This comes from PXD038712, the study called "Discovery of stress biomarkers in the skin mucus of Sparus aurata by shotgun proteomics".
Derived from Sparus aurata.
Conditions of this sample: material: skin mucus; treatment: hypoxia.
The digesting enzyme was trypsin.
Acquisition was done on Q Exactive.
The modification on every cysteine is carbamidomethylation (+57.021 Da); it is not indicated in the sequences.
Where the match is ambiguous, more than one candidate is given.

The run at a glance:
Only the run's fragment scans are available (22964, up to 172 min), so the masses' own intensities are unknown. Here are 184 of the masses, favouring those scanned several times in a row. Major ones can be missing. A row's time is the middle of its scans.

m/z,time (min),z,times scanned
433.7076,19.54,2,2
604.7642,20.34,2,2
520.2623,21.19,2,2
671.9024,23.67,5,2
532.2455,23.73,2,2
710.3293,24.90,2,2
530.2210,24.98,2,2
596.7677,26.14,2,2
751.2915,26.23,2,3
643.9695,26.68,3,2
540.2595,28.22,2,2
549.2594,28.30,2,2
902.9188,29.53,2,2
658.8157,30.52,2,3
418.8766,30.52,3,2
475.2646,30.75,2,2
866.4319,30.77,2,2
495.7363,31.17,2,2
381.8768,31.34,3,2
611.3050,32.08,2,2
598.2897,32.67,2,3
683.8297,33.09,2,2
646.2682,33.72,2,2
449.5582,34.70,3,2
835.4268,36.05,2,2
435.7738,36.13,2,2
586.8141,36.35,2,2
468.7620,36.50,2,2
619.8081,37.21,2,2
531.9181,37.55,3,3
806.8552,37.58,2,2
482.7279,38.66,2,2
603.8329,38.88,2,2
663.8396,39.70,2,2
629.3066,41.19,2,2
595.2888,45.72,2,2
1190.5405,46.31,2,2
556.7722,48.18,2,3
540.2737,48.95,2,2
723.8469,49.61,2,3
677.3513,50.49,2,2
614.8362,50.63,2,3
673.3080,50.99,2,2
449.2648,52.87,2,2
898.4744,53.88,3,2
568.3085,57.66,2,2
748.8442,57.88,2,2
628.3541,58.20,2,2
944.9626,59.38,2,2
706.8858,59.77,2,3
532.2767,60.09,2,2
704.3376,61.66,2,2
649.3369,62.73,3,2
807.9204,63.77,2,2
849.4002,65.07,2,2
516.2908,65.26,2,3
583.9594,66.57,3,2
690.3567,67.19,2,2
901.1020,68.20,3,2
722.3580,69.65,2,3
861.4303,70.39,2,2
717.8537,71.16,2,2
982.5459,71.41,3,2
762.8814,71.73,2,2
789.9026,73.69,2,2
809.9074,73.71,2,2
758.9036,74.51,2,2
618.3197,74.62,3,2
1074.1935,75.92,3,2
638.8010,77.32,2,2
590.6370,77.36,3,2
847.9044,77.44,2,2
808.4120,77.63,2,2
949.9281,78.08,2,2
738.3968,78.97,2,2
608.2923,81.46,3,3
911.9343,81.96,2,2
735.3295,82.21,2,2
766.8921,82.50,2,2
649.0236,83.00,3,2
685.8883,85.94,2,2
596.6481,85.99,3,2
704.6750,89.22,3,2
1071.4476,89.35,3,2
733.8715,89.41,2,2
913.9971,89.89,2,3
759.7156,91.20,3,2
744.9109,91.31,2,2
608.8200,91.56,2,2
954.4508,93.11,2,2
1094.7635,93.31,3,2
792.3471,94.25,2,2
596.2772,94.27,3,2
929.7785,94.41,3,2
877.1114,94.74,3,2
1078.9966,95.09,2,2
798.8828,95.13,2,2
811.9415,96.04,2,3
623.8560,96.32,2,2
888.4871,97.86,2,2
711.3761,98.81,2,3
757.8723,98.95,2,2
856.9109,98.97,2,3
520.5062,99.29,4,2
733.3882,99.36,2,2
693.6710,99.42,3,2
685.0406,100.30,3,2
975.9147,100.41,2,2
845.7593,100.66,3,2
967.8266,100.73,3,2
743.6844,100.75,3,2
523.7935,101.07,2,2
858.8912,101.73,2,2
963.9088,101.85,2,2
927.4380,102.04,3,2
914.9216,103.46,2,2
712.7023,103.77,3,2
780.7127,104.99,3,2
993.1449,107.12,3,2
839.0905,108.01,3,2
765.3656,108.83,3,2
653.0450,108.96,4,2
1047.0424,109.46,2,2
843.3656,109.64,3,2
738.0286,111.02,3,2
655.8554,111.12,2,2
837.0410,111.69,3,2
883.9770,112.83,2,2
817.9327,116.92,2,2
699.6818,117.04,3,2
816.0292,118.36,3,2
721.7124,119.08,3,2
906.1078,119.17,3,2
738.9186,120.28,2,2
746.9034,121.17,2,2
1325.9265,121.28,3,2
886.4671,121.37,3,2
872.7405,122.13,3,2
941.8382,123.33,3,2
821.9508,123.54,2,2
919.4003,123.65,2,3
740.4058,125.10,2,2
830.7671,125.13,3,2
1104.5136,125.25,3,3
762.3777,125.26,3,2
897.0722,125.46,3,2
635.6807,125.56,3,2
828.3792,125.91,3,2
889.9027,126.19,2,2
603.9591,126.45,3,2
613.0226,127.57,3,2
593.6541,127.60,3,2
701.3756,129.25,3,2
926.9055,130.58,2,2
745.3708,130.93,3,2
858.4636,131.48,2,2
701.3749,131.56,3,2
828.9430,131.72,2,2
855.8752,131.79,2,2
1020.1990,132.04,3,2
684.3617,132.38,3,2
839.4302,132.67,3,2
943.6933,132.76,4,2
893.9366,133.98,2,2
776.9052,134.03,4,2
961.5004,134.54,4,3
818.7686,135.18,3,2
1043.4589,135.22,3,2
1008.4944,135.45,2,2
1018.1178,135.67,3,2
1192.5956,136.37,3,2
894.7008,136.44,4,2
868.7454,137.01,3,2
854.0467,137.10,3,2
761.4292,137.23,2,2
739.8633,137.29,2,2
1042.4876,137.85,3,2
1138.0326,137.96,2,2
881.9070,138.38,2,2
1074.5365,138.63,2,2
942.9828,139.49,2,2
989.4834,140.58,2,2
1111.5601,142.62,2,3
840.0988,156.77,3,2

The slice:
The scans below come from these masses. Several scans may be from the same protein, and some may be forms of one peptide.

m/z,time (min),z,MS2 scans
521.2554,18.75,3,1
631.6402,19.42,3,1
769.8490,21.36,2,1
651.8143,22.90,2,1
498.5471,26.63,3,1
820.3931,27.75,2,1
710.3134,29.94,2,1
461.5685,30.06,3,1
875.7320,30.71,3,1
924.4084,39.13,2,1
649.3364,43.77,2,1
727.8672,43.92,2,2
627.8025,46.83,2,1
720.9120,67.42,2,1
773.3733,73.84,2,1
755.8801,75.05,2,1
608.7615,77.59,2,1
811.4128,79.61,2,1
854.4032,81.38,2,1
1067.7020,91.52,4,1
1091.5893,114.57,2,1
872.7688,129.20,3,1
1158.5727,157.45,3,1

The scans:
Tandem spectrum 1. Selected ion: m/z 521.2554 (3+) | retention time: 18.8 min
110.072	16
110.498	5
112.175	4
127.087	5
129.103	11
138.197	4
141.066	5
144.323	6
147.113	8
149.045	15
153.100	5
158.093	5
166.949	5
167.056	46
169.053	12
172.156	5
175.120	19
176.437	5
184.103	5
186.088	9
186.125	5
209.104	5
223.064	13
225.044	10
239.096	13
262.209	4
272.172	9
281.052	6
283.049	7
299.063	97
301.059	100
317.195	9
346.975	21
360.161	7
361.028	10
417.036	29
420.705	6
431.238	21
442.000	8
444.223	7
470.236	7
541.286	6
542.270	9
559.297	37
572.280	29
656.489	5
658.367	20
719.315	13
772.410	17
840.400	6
Possible peptides:
1) SRAEQM(+15.99)ANVQNAAR	98%
Source protein: Tight junction protein 2a (zona occludens 2) (TJP2, A0A671XIC6)
Assigned peaks:
175.120 → y1
317.195 → y3
431.238 → y4
559.297 → y5
658.367 → y6
772.410 → y7
158.093 → b3^2
444.223 → b4
572.280 → b5
719.315 → b6
360.161 → b6^2
542.270 → y5-NH3
840.400 → b8-CH4SO

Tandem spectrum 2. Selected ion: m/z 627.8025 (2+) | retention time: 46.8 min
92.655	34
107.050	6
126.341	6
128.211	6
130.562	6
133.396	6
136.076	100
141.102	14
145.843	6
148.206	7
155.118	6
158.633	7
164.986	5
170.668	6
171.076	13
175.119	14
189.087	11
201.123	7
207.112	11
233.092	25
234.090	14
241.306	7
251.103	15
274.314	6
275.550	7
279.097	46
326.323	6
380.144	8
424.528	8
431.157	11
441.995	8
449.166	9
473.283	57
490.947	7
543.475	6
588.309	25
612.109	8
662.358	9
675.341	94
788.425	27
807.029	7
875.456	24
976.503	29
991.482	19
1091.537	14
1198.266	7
Possible peptides:
1) YDTSLSDGQLR	99%
Source protein: GDP-L-fucose synthase (GFUS, A0A671UWY8)
Assigned peaks:
175.119 → y1
473.283 → y4
588.309 → y5
675.341 → y6
788.425 → y7
875.456 → y8
976.503 → y9
1091.537 → y10
279.097 → b2
380.144 → b3
449.166 → b4-H2O
251.103 → a2
171.076 → TS-H2O internal
189.087 → TS internal
201.123 → SL internal
136.076 → immonium Y

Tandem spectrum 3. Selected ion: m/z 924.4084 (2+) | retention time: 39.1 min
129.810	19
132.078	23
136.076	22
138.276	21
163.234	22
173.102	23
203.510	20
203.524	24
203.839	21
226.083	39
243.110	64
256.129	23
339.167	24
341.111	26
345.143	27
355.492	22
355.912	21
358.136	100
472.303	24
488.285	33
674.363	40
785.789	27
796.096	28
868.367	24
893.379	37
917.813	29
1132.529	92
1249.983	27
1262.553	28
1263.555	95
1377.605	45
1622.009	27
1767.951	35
Possible peptides:
1) NQDINPCIEESDASQK	90%
Source protein: Coiled-coil-helix-coiled-coil-helix domain-containing protein 7 (CHCHD7, A0A671XEM7)
Assigned peaks:
893.379 → y8
1263.555 → y11
1377.605 → y12
243.110 → b2
358.136 → b3
226.083 → b2-NH3
341.111 → b3-NH3

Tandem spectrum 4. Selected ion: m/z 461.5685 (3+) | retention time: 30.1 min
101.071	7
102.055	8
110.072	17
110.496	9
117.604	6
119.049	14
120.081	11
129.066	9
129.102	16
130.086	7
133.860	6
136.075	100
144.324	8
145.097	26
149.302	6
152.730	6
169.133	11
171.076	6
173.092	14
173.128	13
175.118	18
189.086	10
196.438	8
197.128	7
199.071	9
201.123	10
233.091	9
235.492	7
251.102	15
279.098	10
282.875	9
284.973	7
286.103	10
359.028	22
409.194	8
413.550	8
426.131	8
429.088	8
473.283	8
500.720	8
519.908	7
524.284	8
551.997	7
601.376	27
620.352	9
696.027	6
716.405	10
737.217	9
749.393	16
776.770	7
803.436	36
Compared with scan 2, this peptide measures about 128.09 Da heavier. Recurring here: that scan's b2. Moved by the same mass: that scan's y4 to 601.376 (y5 here), y5 to 716.405 (y6 here), y6 to 803.436 (y7 here).
Possible peptides:
1) YDTSLSDGQLRK	90%
Source protein: GDP-L-fucose synthase (GFUS, A0A671UWY8)
Assigned peaks:
601.376 → y5
716.405 → y6
803.436 → y7
279.098 → b2
129.102 → y1-H2O
130.086 → y1-NH3
251.102 → a2
101.071 → immonium Q
136.075 → immonium Y

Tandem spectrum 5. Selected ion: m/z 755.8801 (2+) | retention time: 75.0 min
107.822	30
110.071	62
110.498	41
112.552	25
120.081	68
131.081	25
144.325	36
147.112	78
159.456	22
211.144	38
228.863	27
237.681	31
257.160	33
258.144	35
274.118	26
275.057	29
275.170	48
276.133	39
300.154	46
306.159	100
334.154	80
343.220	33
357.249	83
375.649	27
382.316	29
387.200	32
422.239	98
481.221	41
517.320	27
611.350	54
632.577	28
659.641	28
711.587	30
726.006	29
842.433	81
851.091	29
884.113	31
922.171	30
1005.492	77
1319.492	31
Possible peptides: unidentified

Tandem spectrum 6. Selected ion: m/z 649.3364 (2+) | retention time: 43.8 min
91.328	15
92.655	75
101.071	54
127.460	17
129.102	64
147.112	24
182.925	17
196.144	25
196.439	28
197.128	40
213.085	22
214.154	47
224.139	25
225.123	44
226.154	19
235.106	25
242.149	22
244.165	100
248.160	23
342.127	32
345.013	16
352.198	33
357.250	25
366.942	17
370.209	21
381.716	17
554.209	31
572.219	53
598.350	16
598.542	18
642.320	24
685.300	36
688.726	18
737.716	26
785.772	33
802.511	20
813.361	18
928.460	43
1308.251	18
Possible peptides:
1) QLQPDETEIPK	99%
Source protein: a variant or close relative of Nuclear GTPase SLIP-GC-like (LOC115575308, A0A671Y207)
Assigned peaks:
147.112 → y1
244.165 → y2
357.250 → y3
928.460 → y8
242.149 → b2
370.209 → b3
129.102 → y1-H2O
226.154 → y2-H2O
224.139 → b2-H2O
225.123 → b2-NH3
352.198 → b3-H2O
101.071 → a1
214.154 → a2
342.127 → PDE internal
572.219 → PDETE internal
685.300 → PDETEI internal

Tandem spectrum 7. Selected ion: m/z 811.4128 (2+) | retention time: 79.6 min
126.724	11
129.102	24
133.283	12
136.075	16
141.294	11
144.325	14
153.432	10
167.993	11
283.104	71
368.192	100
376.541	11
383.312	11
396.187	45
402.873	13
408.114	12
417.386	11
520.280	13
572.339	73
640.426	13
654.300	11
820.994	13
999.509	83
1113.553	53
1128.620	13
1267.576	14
Possible peptides:
1) (-17.03)-QGNIINPSQDPQLSK	90%
Source protein: 2-oxoisovalerate dehydrogenase subunit alpha (BCKDHA, A0A671XLX9)
Assigned peaks:
572.339 → y5
999.509 → y9
1113.553 → y10
283.104 → b3
396.187 → b4
129.102 → y1-H2O
368.192 → a4

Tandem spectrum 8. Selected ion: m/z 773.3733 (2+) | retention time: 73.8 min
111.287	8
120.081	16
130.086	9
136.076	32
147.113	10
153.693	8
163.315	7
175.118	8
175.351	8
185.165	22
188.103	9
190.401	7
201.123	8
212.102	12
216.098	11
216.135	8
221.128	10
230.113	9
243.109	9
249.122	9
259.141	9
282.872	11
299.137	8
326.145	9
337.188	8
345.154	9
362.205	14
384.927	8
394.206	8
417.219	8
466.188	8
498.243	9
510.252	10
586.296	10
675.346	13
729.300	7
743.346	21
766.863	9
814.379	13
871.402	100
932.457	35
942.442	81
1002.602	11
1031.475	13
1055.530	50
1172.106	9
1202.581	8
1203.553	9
Possible peptides:
1) GGQTFLAGAYYGQGR	99%
Source protein: Si:ch211-210b2.2 (LOC115569421, A0A671TK12)
Assigned peaks:
175.118 → y1
417.219 → y4
743.346 → y6
814.379 → y7
871.402 → y8
942.442 → y9
1055.530 → y10
1202.581 → y11
243.109 → b3
675.346 → b7
326.145 → b4-H2O
586.296 → b6-H2O
212.102 → QT-H2O internal
221.128 → TF-CO internal
230.113 → QT internal
249.122 → TF internal
362.205 → TFL internal
120.081 → immonium F
136.076 → immonium Y

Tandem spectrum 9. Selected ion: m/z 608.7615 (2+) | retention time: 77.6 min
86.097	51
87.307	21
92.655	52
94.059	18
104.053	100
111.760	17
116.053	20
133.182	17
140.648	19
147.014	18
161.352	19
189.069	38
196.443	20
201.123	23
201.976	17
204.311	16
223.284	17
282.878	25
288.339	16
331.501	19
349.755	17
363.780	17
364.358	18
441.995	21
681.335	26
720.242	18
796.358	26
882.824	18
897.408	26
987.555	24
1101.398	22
Possible peptides:
1) MGMTDVFCGAK	90%
Source protein: Leukocyte elastase inhibitor (SERPINB1, A0A671VW89)
Assigned peaks:
681.335 → y6
796.358 → y7
897.408 → y8
189.069 → b2
201.123 → y2-NH3
104.053 → immonium M

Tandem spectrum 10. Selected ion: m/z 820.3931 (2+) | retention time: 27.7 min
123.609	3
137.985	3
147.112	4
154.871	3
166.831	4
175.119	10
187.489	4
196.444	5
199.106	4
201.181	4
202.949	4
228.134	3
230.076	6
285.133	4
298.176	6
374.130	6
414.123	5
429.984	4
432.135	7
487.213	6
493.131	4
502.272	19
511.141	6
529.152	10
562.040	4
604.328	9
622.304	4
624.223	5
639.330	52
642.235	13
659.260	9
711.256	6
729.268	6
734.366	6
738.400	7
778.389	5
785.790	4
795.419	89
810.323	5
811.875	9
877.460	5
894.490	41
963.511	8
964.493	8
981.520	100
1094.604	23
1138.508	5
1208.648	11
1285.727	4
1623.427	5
Possible peptides:
1) GDGSDNLSVGVHNNVR	99%
Source protein: a variant or close relative of Si:ch211-210b2.2 (LOC115569421, A0A671TK12)
Assigned peaks:
175.119 → y1
502.272 → y4
639.330 → y5
738.400 → y6
795.419 → y7
894.490 → y8
981.520 → y9
1094.604 → y10
1208.648 → y11
734.366 → y14^2
230.076 → b3
432.135 → b5
659.260 → b7
1138.508 → b12
622.304 → y5-NH3
778.389 → y7-NH3
877.460 → y8-NH3
963.511 → y9-H2O
964.493 → y9-NH3
414.123 → b5-H2O
529.152 → b6-NH3
642.235 → b7-NH3
729.268 → b8-NH3
811.875 → prec-NH3^2
228.134 → NL internal
374.130 → GSDN internal

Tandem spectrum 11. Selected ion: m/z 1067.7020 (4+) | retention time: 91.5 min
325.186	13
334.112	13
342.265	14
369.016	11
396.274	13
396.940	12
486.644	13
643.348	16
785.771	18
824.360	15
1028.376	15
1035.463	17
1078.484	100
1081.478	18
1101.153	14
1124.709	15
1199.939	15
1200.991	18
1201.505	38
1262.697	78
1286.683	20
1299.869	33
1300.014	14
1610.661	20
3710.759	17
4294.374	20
Possible peptides: unidentified

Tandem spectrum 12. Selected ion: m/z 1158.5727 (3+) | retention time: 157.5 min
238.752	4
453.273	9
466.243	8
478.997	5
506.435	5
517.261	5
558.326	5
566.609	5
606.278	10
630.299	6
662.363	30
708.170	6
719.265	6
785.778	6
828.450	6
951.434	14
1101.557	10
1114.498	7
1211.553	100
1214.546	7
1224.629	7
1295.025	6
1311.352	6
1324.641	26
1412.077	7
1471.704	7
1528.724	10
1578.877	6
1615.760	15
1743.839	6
Possible peptides:
1) DLFPLLECLSSVATALQSGFLPYCEPVYQR	90%
Source protein: Transportin 2 (LOC115575248, A0A671WT06)
Assigned peaks:
466.243 → y3
662.363 → y5
951.434 → y7
1114.498 → y8
1211.553 → y9
606.278 → y9^2
1324.641 → y10
1471.704 → y11
1528.724 → y12
1615.760 → y13
828.450 → b7
1101.557 → b9
453.273 → PLLE internal

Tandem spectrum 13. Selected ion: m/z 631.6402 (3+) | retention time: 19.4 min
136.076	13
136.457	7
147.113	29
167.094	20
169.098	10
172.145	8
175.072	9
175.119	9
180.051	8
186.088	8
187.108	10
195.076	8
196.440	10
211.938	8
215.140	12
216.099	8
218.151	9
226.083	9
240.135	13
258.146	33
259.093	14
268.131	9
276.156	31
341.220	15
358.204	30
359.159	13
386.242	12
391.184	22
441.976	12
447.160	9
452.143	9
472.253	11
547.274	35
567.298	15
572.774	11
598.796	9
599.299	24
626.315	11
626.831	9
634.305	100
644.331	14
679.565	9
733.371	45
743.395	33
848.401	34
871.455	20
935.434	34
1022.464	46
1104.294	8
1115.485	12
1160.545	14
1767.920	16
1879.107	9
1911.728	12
Possible peptides:
1) KKEEEVQSSDVSGVDEK	99%
Source protein: Matrin 3-like 1.1 (matr3l1.2, A0A671UB95)
Assigned peaks:
147.113 → y1
276.156 → y2
391.184 → y3
547.274 → y5
634.305 → y6
733.371 → y7
848.401 → y8
935.434 → y9
1022.464 → y10
386.242 → b3
258.146 → b4^2
644.331 → b5
743.395 → b6
871.455 → b7
1160.545 → b10
626.315 → b5-H2O
169.098 → VS-H2O internal
175.072 → SS internal
187.108 → VS internal
216.099 → QS internal
259.093 → EE internal
359.159 → DVSG internal

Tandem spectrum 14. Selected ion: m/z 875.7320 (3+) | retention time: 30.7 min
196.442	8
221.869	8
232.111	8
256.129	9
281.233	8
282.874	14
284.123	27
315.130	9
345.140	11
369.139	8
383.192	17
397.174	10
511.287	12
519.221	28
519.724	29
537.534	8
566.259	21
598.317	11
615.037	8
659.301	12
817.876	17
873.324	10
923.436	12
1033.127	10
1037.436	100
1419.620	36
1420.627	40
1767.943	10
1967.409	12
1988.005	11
Possible peptides:
1) ASSSSSEQQVSKPGEVPCDVCTGTK	60%
Source protein: a variant or close relative of E3 ubiquitin-protein ligase TRIM39-like (LOC115586118, A0A671VTH4), if the peptide is right
Assigned peaks:
566.259 → y5
1037.436 → y9
519.221 → y9^2
1419.620 → y13
817.876 → y15^2
315.130 → b4-H2O
284.123 → PGE internal
345.140 → SEQ internal
383.192 → PGEV internal
519.724 → y9^2+i
1420.627 → y13+i

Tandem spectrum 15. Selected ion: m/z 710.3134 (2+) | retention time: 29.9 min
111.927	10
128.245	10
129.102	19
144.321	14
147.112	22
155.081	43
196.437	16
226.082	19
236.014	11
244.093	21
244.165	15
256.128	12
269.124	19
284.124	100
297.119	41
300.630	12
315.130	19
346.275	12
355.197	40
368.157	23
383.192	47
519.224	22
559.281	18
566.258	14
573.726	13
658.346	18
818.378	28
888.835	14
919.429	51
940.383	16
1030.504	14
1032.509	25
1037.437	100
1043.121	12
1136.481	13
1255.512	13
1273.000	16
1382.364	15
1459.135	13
Possible peptides:
1) PGEVPCDVCTGTK	99%
Source protein: a variant or close relative of E3 ubiquitin-protein ligase TRIM39-like (LOC115586118, A0A671VTH4)
Assigned peaks:
147.112 → y1
566.258 → y5
940.383 → y8
1037.437 → y9
519.224 → y9^2
155.081 → b2
284.124 → b3
383.192 → b4
129.102 → y1-H2O
1255.512 → b12-H2O
256.128 → a3
355.197 → a4

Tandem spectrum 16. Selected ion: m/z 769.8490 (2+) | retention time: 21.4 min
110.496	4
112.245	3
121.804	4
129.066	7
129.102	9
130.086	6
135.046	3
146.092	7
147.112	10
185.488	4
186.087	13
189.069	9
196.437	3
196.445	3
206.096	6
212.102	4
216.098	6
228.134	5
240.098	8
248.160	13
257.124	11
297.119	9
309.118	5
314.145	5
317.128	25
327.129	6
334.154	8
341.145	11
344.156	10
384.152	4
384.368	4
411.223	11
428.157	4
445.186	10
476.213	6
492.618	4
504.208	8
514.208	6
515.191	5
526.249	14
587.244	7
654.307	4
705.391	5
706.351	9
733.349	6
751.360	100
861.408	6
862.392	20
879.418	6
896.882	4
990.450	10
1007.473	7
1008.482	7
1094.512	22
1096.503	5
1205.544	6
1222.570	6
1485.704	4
Possible peptides:
1) MGQQSQQPQDYTK	99%
Source protein: Far upstream element (FUSE) binding protein 1 (FUBP1, A0A671VBD4)
Assigned peaks:
147.112 → y1
248.160 → y2
411.223 → y3
526.249 → y4
654.307 → y5
751.360 → y6
879.418 → y7
1007.473 → y8
1094.512 → y9
1222.570 → y10
189.069 → b2
317.128 → b3
445.186 → b4
129.102 → y1-H2O
130.086 → y1-NH3
733.349 → y6-H2O
861.408 → y7-H2O
862.392 → y7-NH3
990.450 → y8-NH3
1205.544 → y10-NH3
428.157 → b4-NH3
514.208 → b5-H2O
515.191 → b5-NH3
186.087 → GQ internal
216.098 → QS internal
257.124 → QQ internal
314.145 → GQQ internal
341.145 → PQD internal
344.156 → QQS internal
504.208 → PQDY internal
1008.482 → y8+i

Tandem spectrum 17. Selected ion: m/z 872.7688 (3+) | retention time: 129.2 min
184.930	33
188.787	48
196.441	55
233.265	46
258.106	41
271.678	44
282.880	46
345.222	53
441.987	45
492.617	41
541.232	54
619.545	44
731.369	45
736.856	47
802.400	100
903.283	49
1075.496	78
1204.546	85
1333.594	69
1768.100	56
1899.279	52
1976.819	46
Possible peptides:
1) LAGGNDVGIFIAGVQEDSAAEQEGLR	60%
Source protein: Tight junction protein 2a (zona occludens 2) (TJP2, A0A671XIC6), if the peptide is right
Assigned peaks:
345.222 → y3
731.369 → y6
802.400 → y7
1075.496 → y10
1204.546 → y11

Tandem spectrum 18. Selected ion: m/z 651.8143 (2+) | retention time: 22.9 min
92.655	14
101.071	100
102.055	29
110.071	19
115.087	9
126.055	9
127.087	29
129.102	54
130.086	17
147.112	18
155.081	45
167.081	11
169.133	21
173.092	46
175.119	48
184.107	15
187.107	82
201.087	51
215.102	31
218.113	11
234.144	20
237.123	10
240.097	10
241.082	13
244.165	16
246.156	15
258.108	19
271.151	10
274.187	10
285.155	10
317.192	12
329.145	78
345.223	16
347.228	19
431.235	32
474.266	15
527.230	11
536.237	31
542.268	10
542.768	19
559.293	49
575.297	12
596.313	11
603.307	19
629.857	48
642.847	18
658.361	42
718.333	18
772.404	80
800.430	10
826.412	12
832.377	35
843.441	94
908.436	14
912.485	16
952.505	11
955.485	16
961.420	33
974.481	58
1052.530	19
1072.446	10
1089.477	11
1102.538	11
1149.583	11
Against scan 1, the neutral mass is about 259.13 Da lighter. Recurring here: that scan's y1, y3, y4, y5, y6 and y7.
Possible peptides:
1) AEQMANVQNAAR	99%
Source protein: Tight junction protein 2a (zona occludens 2) (TJP2, A0A671XIC6)
Assigned peaks:
175.119 → y1
246.156 → y2
317.192 → y3
431.235 → y4
559.293 → y5
658.361 → y6
772.404 → y7
843.441 → y8
974.481 → y9
1102.538 → y10
201.087 → b2
329.145 → b3
542.268 → y5-NH3
826.412 → y8-NH3
173.092 → a2
285.155 → ANV internal
101.071 → immonium Q
102.055 → immonium E
Further peaks fit a co-eluting peptide: DVQENDEEAVR/2 at m/z 652.29, with b2 215.102, y2 274.187, y3 345.223, y4 474.266, y5 603.307, y6 718.333, y7 832.377, y8 961.420, y9 1089.477

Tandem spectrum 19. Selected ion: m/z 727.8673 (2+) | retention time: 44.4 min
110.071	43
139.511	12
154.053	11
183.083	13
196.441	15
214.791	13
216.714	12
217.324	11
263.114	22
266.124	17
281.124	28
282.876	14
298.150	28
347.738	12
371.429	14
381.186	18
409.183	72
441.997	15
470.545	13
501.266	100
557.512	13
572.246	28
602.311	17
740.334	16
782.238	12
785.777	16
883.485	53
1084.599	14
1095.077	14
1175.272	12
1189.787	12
Possible peptides:
1) (+42.01)-THQYPALTPEQK	99%
Source protein: Fructose-bisphosphate aldolase (ALDOC, A0A671WRF5)
Assigned peaks:
501.266 → y4
602.311 → y5
883.485 → y8
281.124 → b2
409.183 → b3
572.246 → b4
740.334 → b6
263.114 → b2-H2O
381.186 → a3
266.124 → HQ internal
110.071 → immonium H

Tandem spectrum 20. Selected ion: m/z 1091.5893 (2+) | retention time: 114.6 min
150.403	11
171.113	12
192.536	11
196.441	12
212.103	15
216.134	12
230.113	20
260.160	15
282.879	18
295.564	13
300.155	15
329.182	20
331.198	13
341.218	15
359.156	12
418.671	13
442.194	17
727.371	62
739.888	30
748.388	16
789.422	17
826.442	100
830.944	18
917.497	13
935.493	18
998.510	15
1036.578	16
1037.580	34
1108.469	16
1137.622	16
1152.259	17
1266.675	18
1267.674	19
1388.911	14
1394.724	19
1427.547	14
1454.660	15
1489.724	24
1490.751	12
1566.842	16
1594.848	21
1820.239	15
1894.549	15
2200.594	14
Possible peptides:
1) VALRGDDVPLTEQTVTQVLQ	99%
Source protein: Coatomer subunit zeta (COPZ1, A0A671X9N0)
Assigned peaks:
260.160 → y2
171.113 → b2
727.371 → b7
826.442 → b8
1036.578 → b10
1137.622 → b11
1266.675 → b12
1394.724 → b13
748.388 → b14^2
1594.848 → b15
341.218 → y3-H2O
1566.842 → a15
212.103 → QT-H2O internal
230.113 → QT internal
329.182 → QTV internal
359.156 → TEQ internal
1267.674 → b12+i

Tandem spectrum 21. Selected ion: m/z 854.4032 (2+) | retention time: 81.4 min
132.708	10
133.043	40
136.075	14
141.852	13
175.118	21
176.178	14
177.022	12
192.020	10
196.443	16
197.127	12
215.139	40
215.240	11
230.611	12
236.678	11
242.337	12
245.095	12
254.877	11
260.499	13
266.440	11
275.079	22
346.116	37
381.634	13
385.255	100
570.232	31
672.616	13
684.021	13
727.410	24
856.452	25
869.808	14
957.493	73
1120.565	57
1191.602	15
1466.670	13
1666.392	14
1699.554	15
Possible peptides:
1) EICNAYTELNDPIR	99%
Source protein: Lysine--tRNA ligase (KARS1, A0A671XL88)
Assigned peaks:
175.118 → y1
385.255 → y3
727.410 → y6
856.452 → y7
957.493 → y8
1120.565 → y9
1191.602 → y10
570.232 → b5-H2O
215.139 → a2
275.079 → CN internal
346.116 → CNA internal
133.043 → immonium C(cam)
136.075 → immonium Y

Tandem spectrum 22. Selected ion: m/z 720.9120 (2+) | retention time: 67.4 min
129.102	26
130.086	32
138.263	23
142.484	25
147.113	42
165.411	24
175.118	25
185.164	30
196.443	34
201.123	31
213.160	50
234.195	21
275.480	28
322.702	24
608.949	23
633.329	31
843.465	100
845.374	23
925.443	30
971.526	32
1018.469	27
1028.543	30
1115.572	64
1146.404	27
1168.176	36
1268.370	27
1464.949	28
Possible peptides:
1) VLLSGGAPLSAATQR	99%
Source protein: long-chain-fatty-acid--CoA ligase (ACSL3, A0A671XZQ8)
Assigned peaks:
175.118 → y1
633.329 → y6
843.465 → y8
971.526 → y10
1028.543 → y11
1115.572 → y12
213.160 → b2
185.164 → a2
201.123 → LS internal

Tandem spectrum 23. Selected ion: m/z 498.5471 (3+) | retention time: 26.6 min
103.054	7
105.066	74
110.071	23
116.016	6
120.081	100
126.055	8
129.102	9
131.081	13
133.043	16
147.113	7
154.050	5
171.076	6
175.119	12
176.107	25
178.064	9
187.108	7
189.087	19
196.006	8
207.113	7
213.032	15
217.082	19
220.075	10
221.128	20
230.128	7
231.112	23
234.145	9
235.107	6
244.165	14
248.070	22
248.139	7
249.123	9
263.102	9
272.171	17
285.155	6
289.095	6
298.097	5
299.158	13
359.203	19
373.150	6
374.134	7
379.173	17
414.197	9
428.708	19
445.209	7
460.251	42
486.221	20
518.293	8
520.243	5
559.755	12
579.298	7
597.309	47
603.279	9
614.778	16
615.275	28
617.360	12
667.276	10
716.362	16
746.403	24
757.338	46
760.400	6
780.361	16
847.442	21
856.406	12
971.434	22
Possible peptides:
1) SCQFDVCHTSPR	99%
Source protein: Mucin-2-like (A0A671WQB2)
Assigned peaks:
175.119 → y1
272.171 → y2
359.203 → y3
460.251 → y4
597.309 → y5
299.158 → y5^2
757.338 → y6
379.173 → y6^2
856.406 → y7
428.708 → y7^2
971.434 → y8
486.221 → y8^2
559.755 → y9^2
248.070 → b2
579.298 → y5-H2O
614.778 → y10-H2O^2
615.275 → y10-NH3^2
220.075 → a2
171.076 → TS-H2O internal
189.087 → TS internal
235.107 → FD-CO internal
263.102 → FD internal
289.095 → CQ internal
298.097 → CH internal
110.071 → immonium H
120.081 → immonium F
133.043 → immonium C(cam)

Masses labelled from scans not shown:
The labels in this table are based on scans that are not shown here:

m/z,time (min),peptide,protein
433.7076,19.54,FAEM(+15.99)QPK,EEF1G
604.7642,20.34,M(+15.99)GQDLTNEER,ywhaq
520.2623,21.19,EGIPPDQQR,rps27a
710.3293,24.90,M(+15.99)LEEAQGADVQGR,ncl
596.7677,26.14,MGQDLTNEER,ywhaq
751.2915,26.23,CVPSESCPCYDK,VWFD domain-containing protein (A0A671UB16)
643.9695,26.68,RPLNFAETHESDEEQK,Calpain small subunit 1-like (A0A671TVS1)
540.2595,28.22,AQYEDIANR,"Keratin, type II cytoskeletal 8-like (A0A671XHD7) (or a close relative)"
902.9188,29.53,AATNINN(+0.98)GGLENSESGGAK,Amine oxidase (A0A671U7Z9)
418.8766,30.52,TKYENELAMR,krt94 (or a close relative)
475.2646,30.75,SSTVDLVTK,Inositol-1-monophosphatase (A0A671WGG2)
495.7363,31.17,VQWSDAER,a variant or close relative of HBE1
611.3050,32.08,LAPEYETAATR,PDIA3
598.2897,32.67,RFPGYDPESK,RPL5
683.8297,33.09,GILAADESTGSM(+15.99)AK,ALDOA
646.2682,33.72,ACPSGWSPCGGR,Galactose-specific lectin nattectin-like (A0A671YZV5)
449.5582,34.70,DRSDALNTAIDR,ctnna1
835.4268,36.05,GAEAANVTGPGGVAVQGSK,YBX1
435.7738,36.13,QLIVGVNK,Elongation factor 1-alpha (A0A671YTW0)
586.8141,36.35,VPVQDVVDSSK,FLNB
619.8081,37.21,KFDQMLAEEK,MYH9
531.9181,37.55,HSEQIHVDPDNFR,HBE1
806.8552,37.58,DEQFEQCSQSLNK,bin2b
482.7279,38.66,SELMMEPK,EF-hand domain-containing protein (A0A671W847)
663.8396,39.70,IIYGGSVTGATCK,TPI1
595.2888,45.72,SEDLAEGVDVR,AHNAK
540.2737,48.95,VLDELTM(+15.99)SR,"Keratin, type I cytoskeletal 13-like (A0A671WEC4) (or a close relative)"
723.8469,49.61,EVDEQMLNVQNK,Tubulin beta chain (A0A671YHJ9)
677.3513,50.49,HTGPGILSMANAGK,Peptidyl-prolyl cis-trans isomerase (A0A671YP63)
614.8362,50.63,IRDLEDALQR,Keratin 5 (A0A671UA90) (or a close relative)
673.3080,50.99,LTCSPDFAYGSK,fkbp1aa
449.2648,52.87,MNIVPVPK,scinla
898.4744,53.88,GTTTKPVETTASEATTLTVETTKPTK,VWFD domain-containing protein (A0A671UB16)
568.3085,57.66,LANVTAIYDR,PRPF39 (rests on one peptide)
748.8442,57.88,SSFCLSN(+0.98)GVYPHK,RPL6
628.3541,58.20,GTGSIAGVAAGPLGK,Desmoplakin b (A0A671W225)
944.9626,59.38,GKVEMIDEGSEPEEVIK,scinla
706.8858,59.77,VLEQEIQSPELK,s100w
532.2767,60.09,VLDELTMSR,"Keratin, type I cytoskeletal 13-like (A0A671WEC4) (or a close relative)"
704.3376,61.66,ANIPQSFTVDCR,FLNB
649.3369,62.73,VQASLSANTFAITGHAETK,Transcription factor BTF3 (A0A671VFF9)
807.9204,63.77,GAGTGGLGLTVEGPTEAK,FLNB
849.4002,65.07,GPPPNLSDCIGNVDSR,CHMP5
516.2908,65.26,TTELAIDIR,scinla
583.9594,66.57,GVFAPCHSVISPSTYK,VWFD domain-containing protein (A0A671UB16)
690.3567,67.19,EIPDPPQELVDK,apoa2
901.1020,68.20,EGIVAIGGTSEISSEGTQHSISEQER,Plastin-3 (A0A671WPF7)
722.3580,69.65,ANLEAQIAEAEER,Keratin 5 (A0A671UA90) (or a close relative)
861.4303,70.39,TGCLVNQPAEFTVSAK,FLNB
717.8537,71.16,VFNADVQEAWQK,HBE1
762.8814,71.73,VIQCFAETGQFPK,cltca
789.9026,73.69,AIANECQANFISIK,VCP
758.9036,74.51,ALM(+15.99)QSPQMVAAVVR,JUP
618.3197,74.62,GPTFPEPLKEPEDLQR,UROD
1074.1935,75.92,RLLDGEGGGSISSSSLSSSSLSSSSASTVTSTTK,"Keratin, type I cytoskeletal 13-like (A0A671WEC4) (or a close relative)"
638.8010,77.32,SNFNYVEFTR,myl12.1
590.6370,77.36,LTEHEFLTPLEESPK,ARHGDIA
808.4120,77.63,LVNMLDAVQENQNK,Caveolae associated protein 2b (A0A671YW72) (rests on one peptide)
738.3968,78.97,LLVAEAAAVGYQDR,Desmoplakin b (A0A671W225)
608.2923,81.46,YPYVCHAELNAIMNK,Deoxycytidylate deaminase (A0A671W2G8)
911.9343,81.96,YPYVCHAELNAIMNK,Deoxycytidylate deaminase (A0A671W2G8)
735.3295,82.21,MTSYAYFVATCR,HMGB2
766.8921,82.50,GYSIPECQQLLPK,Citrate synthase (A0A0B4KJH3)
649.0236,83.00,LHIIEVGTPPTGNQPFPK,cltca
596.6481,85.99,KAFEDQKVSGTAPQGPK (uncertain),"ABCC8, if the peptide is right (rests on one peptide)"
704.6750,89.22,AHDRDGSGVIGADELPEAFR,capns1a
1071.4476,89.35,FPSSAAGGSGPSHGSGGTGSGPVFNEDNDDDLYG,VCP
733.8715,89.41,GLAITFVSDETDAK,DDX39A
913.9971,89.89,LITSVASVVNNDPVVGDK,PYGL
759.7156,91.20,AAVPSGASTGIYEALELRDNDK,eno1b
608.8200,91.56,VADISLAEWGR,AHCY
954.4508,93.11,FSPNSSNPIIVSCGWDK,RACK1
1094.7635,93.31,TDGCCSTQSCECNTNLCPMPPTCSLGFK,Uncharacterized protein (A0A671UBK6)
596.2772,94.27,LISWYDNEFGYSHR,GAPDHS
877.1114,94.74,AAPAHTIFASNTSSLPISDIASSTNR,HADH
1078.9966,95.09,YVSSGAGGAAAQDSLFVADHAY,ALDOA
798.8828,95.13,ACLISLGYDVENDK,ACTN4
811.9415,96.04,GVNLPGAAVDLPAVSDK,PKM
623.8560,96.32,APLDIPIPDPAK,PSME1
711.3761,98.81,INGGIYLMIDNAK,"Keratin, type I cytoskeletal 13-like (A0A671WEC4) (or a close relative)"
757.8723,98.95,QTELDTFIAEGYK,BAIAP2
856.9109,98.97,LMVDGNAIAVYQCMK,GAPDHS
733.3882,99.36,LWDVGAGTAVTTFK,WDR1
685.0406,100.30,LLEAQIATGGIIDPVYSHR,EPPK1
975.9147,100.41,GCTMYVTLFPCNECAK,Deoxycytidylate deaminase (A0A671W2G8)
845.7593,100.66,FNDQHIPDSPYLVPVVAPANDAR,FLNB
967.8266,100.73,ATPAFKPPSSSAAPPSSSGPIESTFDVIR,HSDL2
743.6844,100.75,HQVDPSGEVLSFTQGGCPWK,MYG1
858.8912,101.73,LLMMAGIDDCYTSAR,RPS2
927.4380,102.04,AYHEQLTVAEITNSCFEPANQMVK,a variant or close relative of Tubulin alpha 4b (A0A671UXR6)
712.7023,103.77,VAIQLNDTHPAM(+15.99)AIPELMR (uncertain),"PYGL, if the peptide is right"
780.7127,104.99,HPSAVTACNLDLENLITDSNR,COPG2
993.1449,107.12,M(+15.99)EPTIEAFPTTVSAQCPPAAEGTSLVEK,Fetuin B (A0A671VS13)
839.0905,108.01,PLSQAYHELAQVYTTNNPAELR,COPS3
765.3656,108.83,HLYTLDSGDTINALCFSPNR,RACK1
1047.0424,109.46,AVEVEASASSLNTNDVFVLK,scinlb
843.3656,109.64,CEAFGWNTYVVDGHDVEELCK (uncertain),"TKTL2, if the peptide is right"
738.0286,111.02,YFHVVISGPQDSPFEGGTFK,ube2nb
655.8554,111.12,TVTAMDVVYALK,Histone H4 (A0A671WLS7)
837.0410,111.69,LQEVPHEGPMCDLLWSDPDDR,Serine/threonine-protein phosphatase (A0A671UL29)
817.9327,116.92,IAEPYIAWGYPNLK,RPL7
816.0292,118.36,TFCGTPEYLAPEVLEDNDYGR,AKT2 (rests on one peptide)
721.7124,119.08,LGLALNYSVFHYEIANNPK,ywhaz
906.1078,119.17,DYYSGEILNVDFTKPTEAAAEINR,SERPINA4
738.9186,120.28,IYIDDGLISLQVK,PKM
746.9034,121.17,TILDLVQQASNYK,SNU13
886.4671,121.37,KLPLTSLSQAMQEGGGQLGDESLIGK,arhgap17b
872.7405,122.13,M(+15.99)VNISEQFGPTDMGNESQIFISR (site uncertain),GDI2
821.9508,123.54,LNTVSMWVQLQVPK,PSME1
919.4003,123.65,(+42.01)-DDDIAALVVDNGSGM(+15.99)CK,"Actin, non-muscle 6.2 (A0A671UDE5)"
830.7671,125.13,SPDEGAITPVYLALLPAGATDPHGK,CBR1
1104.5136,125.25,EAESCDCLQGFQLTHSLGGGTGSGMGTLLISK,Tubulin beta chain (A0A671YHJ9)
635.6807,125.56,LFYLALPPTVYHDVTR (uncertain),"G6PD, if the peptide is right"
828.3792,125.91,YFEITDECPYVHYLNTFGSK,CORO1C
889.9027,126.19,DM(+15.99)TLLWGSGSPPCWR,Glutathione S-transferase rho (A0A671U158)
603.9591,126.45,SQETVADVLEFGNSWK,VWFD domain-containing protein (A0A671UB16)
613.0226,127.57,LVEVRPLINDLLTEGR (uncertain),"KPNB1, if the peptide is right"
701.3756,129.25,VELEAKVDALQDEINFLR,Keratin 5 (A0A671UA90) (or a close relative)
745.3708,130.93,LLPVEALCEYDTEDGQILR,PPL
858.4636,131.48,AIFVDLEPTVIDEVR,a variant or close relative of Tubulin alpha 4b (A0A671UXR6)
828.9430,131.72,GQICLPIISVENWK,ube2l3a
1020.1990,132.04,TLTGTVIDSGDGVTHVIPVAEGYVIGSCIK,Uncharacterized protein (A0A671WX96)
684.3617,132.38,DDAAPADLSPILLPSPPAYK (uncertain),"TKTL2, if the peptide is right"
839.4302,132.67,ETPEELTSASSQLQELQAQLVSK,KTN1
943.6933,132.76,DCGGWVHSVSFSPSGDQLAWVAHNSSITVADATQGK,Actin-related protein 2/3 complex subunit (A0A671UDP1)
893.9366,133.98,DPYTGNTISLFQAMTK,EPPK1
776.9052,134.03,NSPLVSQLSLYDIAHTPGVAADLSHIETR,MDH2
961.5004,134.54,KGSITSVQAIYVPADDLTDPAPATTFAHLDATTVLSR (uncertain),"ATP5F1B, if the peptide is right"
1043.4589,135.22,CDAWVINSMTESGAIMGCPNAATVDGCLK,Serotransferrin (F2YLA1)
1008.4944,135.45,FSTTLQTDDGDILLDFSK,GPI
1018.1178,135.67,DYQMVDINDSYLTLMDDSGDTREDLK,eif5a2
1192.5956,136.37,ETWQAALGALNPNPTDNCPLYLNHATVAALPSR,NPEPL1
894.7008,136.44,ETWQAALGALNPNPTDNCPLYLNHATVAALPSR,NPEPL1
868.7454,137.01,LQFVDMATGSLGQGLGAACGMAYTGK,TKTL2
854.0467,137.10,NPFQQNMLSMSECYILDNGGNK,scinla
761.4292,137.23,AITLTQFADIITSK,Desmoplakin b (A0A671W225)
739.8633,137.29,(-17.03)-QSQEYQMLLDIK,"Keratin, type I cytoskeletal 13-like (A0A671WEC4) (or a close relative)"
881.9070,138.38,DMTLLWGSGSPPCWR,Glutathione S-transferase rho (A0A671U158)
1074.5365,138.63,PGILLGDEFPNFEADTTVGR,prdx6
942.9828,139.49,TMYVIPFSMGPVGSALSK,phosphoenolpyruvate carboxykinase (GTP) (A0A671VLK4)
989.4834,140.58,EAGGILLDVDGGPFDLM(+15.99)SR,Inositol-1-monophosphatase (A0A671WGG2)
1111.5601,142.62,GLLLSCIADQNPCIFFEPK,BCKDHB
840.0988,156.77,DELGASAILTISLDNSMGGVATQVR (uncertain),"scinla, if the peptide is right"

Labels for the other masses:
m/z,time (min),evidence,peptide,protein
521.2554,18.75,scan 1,SRAEQM(+15.99)ANVQNAAR,TJP2
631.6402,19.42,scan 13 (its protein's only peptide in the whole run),KKEEEVQSSDVSGVDEK,matr3l1.2 (rests on one peptide)
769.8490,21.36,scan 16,MGQQSQQPQDYTK,FUBP1
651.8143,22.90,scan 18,AEQMANVQNAAR,TJP2
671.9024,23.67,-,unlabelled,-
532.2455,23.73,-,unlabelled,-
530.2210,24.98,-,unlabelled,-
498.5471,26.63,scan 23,SCQFDVCHTSPR,Mucin-2-like (A0A671WQB2)
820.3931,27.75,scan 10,GDGSDNLSVGVHNNVR,a variant or close relative of Si:ch211-210b2.2 (A0A671TK12)
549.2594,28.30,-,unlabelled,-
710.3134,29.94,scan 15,PGEVPCDVCTGTK,a variant or close relative of E3 ubiquitin-protein ligase TRIM39-like (A0A671VTH4)
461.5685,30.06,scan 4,YDTSLSDGQLRK,GFUS
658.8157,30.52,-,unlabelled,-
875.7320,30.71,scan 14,ASSSSSEQQVSKPGEVPCDVCTGTK (uncertain),"a variant or close relative of E3 ubiquitin-protein ligase TRIM39-like (A0A671VTH4), if the peptide is right"
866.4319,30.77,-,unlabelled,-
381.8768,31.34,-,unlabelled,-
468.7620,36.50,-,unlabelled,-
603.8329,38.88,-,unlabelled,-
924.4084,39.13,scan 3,NQDINPCIEESDASQK,CHCHD7
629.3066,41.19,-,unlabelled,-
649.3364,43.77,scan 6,QLQPDETEIPK,a variant or close relative of Nuclear GTPase SLIP-GC-like (A0A671Y207)
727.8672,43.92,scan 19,(+42.01)-THQYPALTPEQK,ALDOC
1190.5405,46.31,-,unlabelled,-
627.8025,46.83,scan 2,YDTSLSDGQLR,GFUS
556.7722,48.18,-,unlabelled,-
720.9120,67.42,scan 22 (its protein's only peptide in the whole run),VLLSGGAPLSAATQR,ACSL3 (rests on one peptide)
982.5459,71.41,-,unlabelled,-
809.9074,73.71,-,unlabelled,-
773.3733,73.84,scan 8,GGQTFLAGAYYGQGR,Si:ch211-210b2.2 (A0A671TK12)
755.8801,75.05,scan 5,unlabelled,-
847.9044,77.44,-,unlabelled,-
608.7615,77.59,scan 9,MGMTDVFCGAK,SERPINB1
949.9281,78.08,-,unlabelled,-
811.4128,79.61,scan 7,(-17.03)-QGNIINPSQDPQLSK,BCKDHA
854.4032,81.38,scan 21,EICNAYTELNDPIR,KARS1
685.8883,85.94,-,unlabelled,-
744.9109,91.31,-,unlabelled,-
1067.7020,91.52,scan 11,unlabelled,-
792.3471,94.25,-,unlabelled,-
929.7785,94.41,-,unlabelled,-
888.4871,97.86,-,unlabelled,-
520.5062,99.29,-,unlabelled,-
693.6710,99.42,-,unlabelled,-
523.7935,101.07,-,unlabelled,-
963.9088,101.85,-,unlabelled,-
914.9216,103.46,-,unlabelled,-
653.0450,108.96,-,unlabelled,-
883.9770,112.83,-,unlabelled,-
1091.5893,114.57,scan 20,VALRGDDVPLTEQTVTQVLQ,COPZ1
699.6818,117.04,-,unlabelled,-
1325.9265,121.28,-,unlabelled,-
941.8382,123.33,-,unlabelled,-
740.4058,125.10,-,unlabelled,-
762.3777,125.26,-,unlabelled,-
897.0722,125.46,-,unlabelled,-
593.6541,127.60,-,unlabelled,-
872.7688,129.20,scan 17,LAGGNDVGIFIAGVQEDSAAEQEGLR (uncertain),"TJP2, if the peptide is right"
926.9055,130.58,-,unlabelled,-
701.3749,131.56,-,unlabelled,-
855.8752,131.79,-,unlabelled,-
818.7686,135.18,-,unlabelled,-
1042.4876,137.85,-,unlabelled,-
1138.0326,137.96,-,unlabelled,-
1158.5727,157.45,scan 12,DLFPLLECLSSVATALQSGFLPYCEPVYQR,Transportin 2 (A0A671WT06)

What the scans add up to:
- Scans 1 and 18: 2 peptides of Tight junction protein 2a (zona occludens 2) (TJP2, A0A671XIC6). These scans cover residues 791-804 of its 1307 residues. Scan 17 may belong here too.
- Scans 2 and 4: 2 peptides of GDP-L-fucose synthase (GFUS, A0A671UWY8). These scans cover residues 274-285 of its 324 residues.
- Scans 8 and 10: 2 peptides of Si:ch211-210b2.2 (LOC115569421, A0A671TK12) or of its close relatives.